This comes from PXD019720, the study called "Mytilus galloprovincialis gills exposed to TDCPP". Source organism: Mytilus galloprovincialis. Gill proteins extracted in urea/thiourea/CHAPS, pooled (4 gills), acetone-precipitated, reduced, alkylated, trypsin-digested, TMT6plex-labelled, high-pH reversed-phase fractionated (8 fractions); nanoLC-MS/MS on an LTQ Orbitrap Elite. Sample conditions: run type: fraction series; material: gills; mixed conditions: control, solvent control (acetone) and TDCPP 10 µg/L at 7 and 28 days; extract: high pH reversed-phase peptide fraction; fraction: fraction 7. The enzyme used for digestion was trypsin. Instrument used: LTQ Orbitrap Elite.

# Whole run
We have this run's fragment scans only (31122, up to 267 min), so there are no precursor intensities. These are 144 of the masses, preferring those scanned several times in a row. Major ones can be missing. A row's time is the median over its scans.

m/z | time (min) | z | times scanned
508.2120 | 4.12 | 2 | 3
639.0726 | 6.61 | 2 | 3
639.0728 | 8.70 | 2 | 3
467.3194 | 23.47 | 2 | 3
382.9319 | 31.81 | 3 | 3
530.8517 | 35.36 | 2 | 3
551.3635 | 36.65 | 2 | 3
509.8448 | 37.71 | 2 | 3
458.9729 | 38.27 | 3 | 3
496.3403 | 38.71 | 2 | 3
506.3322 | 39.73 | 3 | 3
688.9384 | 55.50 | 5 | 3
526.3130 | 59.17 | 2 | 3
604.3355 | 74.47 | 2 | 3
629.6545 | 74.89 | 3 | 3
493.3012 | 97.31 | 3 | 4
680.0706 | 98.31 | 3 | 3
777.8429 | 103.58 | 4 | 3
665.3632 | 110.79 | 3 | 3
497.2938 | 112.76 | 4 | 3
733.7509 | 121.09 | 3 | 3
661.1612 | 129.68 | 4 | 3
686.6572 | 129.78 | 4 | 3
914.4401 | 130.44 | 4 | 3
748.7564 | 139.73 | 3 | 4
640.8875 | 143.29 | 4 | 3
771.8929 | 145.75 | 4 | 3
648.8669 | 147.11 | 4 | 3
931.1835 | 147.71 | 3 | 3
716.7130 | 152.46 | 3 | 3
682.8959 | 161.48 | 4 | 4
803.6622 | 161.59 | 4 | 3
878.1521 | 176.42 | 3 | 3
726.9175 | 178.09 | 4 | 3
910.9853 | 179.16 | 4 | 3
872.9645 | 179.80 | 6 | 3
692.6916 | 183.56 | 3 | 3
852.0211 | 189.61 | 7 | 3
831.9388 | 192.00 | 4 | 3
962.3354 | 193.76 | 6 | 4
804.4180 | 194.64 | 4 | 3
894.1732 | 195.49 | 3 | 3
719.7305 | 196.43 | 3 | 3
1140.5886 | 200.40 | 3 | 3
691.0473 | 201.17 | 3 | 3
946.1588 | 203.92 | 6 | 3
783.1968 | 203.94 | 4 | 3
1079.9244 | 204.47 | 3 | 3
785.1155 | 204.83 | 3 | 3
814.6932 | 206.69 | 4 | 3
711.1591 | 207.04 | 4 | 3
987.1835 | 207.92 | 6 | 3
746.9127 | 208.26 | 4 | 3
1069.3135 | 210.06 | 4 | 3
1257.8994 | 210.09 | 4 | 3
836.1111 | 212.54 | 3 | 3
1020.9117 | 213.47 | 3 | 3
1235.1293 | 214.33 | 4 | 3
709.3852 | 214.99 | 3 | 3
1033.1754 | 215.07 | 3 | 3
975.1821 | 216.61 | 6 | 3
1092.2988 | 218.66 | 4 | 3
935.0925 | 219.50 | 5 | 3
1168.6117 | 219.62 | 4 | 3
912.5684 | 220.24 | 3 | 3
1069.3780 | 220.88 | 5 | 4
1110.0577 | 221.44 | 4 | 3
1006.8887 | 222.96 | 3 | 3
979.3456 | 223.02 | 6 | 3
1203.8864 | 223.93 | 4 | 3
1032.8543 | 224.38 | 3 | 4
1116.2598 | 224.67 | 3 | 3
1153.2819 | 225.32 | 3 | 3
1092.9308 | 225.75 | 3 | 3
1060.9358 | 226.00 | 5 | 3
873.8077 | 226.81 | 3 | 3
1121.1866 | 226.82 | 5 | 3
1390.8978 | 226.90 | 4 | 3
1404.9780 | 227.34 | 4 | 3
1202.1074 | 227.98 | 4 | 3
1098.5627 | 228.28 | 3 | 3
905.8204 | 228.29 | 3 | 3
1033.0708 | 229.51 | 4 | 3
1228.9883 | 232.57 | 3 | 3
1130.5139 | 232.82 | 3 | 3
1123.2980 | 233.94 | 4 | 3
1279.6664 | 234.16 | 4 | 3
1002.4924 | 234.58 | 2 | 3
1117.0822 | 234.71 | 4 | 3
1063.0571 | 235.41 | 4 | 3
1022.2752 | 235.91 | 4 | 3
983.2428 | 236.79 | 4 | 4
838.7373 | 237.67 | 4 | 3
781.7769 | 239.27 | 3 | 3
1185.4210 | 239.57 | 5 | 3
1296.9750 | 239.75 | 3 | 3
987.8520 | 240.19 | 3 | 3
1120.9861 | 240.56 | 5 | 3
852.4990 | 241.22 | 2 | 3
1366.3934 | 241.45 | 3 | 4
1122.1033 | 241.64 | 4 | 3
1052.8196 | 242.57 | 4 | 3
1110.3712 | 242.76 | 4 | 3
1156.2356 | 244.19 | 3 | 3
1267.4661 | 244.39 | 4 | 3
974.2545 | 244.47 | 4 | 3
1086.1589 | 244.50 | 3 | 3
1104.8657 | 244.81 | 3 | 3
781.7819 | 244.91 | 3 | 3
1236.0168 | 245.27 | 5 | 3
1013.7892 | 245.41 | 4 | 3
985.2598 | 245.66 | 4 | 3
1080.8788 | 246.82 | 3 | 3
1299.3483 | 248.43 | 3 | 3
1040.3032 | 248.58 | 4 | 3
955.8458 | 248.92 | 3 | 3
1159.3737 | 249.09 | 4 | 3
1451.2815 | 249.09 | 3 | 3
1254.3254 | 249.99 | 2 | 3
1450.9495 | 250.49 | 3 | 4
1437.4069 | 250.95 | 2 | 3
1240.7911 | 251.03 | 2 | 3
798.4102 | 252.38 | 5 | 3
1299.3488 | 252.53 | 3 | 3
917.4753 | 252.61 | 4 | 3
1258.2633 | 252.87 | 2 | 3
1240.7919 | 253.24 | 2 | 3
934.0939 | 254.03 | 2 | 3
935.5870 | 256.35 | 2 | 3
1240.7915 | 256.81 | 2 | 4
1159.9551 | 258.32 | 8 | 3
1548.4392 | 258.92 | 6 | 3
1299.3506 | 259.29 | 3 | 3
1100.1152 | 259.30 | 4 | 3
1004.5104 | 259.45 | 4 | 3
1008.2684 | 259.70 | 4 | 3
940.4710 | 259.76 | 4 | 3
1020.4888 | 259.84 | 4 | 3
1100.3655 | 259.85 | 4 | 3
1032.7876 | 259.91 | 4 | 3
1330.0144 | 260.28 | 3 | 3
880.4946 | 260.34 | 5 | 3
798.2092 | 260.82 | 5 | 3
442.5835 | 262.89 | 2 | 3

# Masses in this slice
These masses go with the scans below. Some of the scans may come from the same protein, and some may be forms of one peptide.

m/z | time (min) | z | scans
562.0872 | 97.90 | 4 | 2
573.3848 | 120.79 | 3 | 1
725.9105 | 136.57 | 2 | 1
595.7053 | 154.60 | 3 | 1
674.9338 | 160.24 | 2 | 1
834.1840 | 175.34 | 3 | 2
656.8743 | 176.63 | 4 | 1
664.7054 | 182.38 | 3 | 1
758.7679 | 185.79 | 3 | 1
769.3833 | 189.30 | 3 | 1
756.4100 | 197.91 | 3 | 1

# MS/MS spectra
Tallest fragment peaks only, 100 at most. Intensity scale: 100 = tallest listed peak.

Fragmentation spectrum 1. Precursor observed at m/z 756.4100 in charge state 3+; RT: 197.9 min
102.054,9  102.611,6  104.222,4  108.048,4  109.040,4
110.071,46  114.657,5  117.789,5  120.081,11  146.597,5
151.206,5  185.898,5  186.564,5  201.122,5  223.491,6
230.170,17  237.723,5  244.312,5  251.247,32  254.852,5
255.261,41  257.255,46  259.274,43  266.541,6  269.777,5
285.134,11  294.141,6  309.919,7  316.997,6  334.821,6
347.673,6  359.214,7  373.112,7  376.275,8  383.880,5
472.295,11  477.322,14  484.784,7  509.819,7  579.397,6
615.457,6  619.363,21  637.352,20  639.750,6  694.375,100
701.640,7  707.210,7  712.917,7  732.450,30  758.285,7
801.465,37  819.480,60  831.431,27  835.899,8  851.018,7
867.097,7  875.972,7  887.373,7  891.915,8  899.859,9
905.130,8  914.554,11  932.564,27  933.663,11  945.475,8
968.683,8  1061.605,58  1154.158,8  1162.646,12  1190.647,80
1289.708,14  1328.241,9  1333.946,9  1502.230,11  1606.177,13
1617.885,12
Suggested sequence: [+229.1629]-ELFLSLEEVFHGC[+57.0215]TK[+229.1629] 99%
Explained peaks: 694.375 -> y4, 1190.647 -> b8, 819.480 -> b5, 1061.605 -> b7, 110.071 -> H immonium, 801.465 -> b5-H2O, 732.450 -> b4, 831.431 -> y5, 932.564 -> b6, 619.363 -> b3, 637.352 -> y3, 230.170 -> tag ion, 477.322 -> y2, 1289.708 -> b9, 1162.646 -> a8, 472.295 -> b2, 120.081 -> F immonium, 914.554 -> b6-H2O, 285.134 -> internal FH, 102.054 -> E immonium, 376.275 -> y1, 359.214 -> b1, 201.122 -> internal LS

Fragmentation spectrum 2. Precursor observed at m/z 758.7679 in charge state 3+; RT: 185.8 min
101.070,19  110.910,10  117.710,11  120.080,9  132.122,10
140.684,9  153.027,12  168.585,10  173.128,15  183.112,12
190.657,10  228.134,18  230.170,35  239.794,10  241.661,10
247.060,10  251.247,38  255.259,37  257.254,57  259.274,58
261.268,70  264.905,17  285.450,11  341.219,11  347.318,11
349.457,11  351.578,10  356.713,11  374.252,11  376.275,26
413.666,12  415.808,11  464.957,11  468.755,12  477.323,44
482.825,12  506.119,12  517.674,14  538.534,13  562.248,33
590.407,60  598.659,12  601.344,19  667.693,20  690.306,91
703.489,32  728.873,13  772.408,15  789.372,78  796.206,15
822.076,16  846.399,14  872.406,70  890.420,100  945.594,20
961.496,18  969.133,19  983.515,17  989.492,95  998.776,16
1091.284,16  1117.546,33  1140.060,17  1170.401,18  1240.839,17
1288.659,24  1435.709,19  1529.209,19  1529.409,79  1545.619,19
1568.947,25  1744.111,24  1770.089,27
Suggested sequence: [+229.1629]-GC[+57.0215]DQVTVQVLNQLITK[+229.1629] 99%
Explained peaks: 890.420 -> b6, 989.492 -> b7, 690.306 -> b4, 789.372 -> b5, 872.406 -> b6-H2O, 590.407 -> y3, 477.323 -> y2, 230.170 -> tag ion, 1117.546 -> b8, 562.248 -> b3, 703.489 -> y4, 376.275 -> y1, 945.594 -> y6, 101.070 -> Q immonium, 961.496 -> a7, 341.219 -> internal QVL

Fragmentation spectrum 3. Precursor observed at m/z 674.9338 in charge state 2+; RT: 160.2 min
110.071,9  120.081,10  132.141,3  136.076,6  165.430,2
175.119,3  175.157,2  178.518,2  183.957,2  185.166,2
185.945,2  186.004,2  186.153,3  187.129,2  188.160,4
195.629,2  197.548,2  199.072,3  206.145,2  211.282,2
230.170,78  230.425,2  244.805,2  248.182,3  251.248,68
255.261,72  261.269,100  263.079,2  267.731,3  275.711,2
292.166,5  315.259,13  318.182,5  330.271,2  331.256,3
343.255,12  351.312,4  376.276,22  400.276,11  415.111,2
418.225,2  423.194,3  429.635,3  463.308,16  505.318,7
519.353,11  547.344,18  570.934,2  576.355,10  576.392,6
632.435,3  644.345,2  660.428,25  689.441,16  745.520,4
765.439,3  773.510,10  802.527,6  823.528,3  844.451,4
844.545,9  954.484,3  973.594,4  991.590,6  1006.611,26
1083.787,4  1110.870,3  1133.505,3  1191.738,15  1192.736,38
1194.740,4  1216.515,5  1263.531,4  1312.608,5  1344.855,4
Suggested sequence: [+229.1629]-IGFLIAEK[+229.1629] 99%
Explained peaks: 230.170 -> tag ion, 1006.611 -> y7, 660.428 -> b4, 376.276 -> y1, 547.344 -> b3, 689.441 -> y4, 315.259 -> a1, 343.255 -> b1, 519.353 -> a3, 400.276 -> b2, 773.510 -> b5, 120.081 -> F immonium, 576.355 -> y3, 844.545 -> b6, 505.318 -> y2, 802.527 -> y5, 318.182 -> internal GFL, 973.594 -> b7, 745.520 -> a5, 632.435 -> a4

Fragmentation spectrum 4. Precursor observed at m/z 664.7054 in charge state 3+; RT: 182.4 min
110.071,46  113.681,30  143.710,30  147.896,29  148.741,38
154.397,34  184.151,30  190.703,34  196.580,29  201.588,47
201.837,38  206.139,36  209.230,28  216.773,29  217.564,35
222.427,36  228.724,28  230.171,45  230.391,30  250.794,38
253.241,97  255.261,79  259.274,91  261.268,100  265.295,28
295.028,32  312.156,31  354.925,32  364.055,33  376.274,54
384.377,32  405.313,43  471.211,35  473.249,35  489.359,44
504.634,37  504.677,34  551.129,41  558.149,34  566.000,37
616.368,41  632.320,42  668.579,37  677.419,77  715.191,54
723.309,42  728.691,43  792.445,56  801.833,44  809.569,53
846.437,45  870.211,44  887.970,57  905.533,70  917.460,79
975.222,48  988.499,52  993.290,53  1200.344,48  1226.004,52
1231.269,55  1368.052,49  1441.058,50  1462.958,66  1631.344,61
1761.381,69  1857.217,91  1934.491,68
Suggested sequence: [+229.1629]-GLTNC[+57.0215]AAAVLDGMIK[+229.1629] 90%
Explained peaks: 917.460 -> b7, 677.419 -> y4, 905.533 -> y6, 792.445 -> y5, 376.274 -> y1, 988.499 -> b8, 230.171 -> tag ion, 846.437 -> b6, 489.359 -> y2

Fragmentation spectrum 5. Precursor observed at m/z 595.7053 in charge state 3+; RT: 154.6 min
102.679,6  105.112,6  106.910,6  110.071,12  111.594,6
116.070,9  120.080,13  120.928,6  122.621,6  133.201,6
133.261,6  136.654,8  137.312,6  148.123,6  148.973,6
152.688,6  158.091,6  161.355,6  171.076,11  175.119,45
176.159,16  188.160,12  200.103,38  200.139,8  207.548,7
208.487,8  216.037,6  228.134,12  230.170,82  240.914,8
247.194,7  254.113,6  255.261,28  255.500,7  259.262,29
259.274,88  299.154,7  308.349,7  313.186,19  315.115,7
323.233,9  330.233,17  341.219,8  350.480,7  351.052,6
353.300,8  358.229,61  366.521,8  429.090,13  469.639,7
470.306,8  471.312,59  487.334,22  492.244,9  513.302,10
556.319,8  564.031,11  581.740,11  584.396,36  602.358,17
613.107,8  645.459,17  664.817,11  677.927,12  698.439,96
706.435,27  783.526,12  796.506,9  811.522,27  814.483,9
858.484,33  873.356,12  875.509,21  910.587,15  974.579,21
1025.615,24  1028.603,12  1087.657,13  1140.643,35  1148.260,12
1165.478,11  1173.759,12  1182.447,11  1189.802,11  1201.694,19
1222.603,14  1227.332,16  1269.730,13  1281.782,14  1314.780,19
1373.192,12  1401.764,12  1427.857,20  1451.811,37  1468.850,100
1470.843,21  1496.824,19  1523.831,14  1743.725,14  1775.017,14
Suggested sequence: [+229.1629]-QILEQIE[+57.0215]LK[+229.1629]R 25%; [+229.1629]-QILE[+57.0215]QIELK[+229.1629]R 10%
Explained peaks, assuming the first: 230.170 -> tag ion, 358.229 -> b1, 471.312 -> b2, 175.119 -> y1, 584.396 -> b3, 1140.643 -> b7, 1201.694 -> y7, 1314.780 -> y8, 645.459 -> y3, 330.233 -> a1, 323.233 -> y3++, 158.091 -> y1-NH3

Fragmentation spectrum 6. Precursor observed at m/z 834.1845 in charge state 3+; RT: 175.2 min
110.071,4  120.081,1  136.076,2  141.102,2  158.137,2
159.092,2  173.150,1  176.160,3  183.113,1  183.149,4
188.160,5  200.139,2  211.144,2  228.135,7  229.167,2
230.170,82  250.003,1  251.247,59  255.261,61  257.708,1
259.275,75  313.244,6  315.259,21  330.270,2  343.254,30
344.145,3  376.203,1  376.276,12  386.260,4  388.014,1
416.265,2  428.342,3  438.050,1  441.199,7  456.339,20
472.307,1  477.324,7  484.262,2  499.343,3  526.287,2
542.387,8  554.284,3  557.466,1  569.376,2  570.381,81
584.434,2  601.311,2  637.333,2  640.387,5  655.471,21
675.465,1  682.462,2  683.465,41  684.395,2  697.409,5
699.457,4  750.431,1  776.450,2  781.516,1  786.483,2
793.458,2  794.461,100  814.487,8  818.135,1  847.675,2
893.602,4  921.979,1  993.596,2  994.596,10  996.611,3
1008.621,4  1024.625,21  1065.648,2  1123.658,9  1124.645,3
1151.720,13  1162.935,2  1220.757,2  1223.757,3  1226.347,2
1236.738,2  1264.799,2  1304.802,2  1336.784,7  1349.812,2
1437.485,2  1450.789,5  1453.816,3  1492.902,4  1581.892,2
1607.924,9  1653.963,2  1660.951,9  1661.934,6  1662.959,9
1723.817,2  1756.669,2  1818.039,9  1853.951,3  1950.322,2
Suggested sequence: [+229.1629]-ILNIPIN[+0.9840]DIIK[+229.1629]PGYTK[+229.1629] 99%
Explained peaks: 794.461 -> y5, 230.170 -> tag ion, 570.381 -> b3, 683.465 -> b4, 343.254 -> b1, 655.471 -> a4, 315.259 -> a1, 456.339 -> b2, 1151.720 -> y6, 376.276 -> y1, 1123.658 -> b8, 542.387 -> a3, 228.135 -> internal LN, 441.199 -> internal PIN[+0.9840]D, 477.324 -> y2, 697.409 -> y4, 640.387 -> y3, 699.457 -> internal DIIK[+229.1629], 183.149 -> internal IP-CO, 893.602 -> b6, 1492.902 -> y9, 1008.621 -> b7, 428.342 -> a2, 554.284 -> internal PIN[+0.9840]DI, 344.145 -> internal IN[+0.9840]D, 776.450 -> y5-H2O, 136.076 -> Y immonium, 200.139 -> internal LN-CO, 1264.799 -> y7, 211.144 -> internal IP, 1236.738 -> b9, 584.434 -> internal IIK[+229.1629]

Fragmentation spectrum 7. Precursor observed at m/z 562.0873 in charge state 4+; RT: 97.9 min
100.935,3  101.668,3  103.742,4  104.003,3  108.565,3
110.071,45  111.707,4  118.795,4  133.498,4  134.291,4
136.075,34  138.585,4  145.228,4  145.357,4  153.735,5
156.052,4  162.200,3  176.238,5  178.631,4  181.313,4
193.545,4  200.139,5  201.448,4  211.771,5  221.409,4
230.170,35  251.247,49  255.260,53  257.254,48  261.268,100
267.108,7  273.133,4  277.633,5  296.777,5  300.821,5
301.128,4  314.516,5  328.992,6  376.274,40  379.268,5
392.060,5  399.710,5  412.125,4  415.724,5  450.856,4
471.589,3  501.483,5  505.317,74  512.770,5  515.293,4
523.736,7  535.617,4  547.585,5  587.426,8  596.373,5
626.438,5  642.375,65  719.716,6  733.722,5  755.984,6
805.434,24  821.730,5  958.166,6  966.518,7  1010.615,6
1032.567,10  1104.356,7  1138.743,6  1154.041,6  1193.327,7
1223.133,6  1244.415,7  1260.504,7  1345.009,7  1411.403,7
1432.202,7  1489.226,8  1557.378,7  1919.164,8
Suggested sequence: [+229.1629]-K[+229.1629]LGQNLTNIYHEK[+229.1629] 99%
Explained peaks: 505.317 -> y2, 642.375 -> y3, 110.071 -> H immonium, 376.274 -> y1, 230.170 -> tag ion, 136.075 -> Y immonium, 805.434 -> y4, 1032.567 -> y6, 587.426 -> b1, 379.268 -> b3++

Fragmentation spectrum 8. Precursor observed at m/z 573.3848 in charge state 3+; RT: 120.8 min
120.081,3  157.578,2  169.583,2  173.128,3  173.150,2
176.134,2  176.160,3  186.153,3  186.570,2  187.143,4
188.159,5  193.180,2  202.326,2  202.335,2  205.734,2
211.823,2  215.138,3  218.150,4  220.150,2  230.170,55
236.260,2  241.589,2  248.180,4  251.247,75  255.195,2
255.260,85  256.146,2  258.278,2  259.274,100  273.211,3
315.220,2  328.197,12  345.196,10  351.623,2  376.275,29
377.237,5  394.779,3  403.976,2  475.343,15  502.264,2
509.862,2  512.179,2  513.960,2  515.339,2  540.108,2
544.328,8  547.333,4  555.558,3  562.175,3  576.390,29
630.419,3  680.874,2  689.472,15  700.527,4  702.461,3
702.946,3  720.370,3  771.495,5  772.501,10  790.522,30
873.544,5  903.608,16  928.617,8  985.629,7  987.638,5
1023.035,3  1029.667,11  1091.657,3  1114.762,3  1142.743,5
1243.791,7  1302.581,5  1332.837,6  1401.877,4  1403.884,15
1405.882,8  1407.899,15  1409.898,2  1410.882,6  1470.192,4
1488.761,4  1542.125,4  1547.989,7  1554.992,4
Suggested sequence: [+229.1629]-DK[+229.1629]ILTITVK[+229.1629] 99%
Explained peaks: 230.170 -> tag ion, 790.522 -> y5, 376.275 -> y1, 576.390 -> y3, 903.608 -> y6, 475.343 -> y2, 689.472 -> y4, 1029.667 -> b5, 345.196 -> b1, 772.501 -> y5-H2O, 928.617 -> b4, 1243.791 -> b7, 1142.743 -> b6, 1114.762 -> a6, 702.461 -> b2, 515.339 -> b5++

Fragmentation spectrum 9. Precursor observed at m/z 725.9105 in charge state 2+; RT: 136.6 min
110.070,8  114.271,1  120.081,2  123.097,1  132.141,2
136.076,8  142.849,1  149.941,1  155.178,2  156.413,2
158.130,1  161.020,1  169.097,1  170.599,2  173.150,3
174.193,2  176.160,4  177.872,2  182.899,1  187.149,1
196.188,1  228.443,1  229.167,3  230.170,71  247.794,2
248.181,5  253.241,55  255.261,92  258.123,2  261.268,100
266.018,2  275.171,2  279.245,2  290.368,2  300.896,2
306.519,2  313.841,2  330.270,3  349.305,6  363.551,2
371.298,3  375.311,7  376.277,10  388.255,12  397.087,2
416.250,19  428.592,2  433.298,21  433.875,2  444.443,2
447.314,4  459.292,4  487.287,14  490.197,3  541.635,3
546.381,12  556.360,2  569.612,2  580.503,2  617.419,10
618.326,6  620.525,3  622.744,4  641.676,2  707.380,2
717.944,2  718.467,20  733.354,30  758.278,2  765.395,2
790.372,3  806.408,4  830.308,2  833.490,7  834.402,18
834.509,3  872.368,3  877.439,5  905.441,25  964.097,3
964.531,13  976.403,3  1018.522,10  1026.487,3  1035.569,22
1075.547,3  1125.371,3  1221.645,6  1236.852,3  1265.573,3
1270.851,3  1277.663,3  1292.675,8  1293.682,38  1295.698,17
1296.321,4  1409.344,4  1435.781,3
Suggested sequence: [+229.1629]-WAMDTAIGK[+229.1629] 99%
Explained peaks: 230.170 -> tag ion, 733.354 -> b4, 905.441 -> b6, 1035.569 -> y8, 433.298 -> y2, 718.467 -> y5, 416.250 -> b1, 834.402 -> b5, 487.287 -> b2, 964.531 -> y7, 388.255 -> a1, 546.381 -> y3, 617.419 -> y4, 376.277 -> y1, 1018.522 -> b7, 833.490 -> y6, 618.326 -> b3, 877.439 -> a6, 806.408 -> a5, 459.292 -> a2, 1075.547 -> b8

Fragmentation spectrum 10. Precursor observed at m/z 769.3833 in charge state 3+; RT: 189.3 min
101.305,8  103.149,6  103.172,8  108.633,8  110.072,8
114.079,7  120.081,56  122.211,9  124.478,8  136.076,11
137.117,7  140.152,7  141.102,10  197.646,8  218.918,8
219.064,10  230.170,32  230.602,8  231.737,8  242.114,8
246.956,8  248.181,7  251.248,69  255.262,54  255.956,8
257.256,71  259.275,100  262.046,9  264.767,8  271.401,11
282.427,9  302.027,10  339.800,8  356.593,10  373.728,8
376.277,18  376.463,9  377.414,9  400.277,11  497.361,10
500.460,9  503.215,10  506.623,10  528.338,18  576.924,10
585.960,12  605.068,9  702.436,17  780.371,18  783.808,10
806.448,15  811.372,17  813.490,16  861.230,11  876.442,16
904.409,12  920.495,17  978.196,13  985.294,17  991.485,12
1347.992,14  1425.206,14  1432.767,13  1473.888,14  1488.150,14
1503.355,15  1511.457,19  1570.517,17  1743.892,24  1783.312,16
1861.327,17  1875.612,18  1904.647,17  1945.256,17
Suggested sequence: [+229.1629]-VAQMFNFTFDPNC[+57.0215]EK[+229.1629] 90%
Explained peaks: 120.081 -> F immonium, 230.170 -> tag ion, 376.277 -> y1, 528.338 -> b3, 920.495 -> b6, 876.442 -> y5, 806.448 -> b5, 991.485 -> y6, 400.277 -> b2

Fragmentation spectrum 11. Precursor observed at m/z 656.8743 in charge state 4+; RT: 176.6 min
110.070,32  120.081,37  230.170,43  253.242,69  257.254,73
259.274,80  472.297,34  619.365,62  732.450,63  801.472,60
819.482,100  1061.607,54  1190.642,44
Compared with scan 1, the neutral mass is about 357.26 Da heavier. Recurring here: scan 1's b2, b3, b4, b5, b7 and b8.
Suggested sequence: [+229.1629]-ELFLSLEEVFHGC[+57.0215]TK[+229.1629]K[+229.1629] 90%
Explained peaks: 819.482 -> b5, 732.450 -> b4, 619.365 -> b3, 801.472 -> b5-H2O, 1061.607 -> b7, 1190.642 -> b8, 230.170 -> tag ion, 120.081 -> F immonium, 472.297 -> b2, 110.070 -> H immonium

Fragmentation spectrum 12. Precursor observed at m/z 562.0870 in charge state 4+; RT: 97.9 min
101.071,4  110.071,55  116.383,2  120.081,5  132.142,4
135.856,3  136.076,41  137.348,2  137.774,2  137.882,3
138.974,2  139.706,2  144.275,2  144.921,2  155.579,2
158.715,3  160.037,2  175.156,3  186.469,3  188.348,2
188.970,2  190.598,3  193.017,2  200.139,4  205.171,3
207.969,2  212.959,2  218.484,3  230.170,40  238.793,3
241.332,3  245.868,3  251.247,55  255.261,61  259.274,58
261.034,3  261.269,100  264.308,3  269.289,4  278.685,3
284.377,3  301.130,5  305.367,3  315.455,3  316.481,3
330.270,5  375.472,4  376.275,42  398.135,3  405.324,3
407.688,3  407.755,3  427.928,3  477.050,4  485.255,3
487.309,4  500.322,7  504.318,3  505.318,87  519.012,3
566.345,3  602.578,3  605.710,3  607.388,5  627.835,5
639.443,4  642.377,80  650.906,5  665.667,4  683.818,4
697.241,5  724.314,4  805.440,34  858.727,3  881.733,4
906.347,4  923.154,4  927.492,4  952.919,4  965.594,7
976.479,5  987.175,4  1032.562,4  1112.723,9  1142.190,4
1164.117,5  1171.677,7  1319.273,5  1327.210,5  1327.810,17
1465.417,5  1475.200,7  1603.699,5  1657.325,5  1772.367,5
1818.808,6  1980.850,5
Same precursor as scan 7 and at about the same time. Shared peaks include that scan's y1, y2, y3, y4 and y6.
Suggested sequence: [+229.1629]-K[+229.1629]LGQNLTNIYHEK[+229.1629] 99%
Explained peaks: 505.318 -> y2, 642.377 -> y3, 110.071 -> H immonium, 376.275 -> y1, 136.076 -> Y immonium, 230.170 -> tag ion, 805.440 -> y4, 1327.810 -> b8, 1112.723 -> b6, 500.322 -> b5++, 607.388 -> b7++, 1032.562 -> y6, 487.309 -> y2-H2O, 101.071 -> Q immonium

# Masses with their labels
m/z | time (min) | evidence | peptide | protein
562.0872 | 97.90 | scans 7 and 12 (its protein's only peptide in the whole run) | [+229.1629]-K[+229.1629]LGQNLTNIYHEK[+229.1629] | Translation initiation factor 3 subunit J (A0A8B6BXP6) (rests on one peptide)
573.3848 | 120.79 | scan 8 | [+229.1629]-DK[+229.1629]ILTITVK[+229.1629] | DnaJ homolog subfamily B member 13 (A0A8B6DBX9)
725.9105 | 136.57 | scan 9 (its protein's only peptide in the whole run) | [+229.1629]-WAMDTAIGK[+229.1629] | Uncharacterized protein (A0A8B6EH19) (rests on one peptide)
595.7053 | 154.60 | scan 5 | [+229.1629]-QILEQIE[+57.0215]LK[+229.1629]R (only a guess) | UNC-45/Cro1/She4 central domain-containing protein (A0A8B6ECI2), if the peptide is right
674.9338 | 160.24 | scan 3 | [+229.1629]-IGFLIAEK[+229.1629] | UNC-45/Cro1/She4 central domain-containing protein (A0A8B6ECI2)
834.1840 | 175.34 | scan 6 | [+229.1629]-ILNIPIN[+0.9840]DIIK[+229.1629]PGYTK[+229.1629] | DnaJ homolog subfamily B member 13 (A0A8B6DBX9)
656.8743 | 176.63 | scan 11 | [+229.1629]-ELFLSLEEVFHGC[+57.0215]TK[+229.1629]K[+229.1629] | DnaJ homolog subfamily B member 13 (A0A8B6DBX9)
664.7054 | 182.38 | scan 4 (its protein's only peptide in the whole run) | [+229.1629]-GLTNC[+57.0215]AAAVLDGMIK[+229.1629] | NADP-dependent 3-hydroxy acid dehydrogenase YdfG (A0A8B6D7F9) (rests on one peptide)
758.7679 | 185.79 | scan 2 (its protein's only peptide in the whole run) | [+229.1629]-GC[+57.0215]DQVTVQVLNQLITK[+229.1629] | Vacuolar protein sorting-associated protein 35 (A0A8B6DMH6) (rests on one peptide)
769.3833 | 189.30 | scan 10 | [+229.1629]-VAQMFNFTFDPNC[+57.0215]EK[+229.1629] | UNC-45/Cro1/She4 central domain-containing protein (A0A8B6ECI2)
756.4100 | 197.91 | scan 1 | [+229.1629]-ELFLSLEEVFHGC[+57.0215]TK[+229.1629] | DnaJ homolog subfamily B member 13 (A0A8B6DBX9)

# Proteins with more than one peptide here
- Scans 1, 6, 8 and 11: 4 peptides of DnaJ homolog subfamily B member 13 (MGAL_10B056970, A0A8B6DBX9). These scans cover residues 144-159, 178-186 and 257-272 of its 317 residues.
- Scans 3 and 10: 2 peptides of UNC-45/Cro1/She4 central domain-containing protein (MGAL_10B026981, A0A8B6ECI2). These scans cover residues 141-155 and 229-236 of its 427 residues. Scan 5 may belong here too.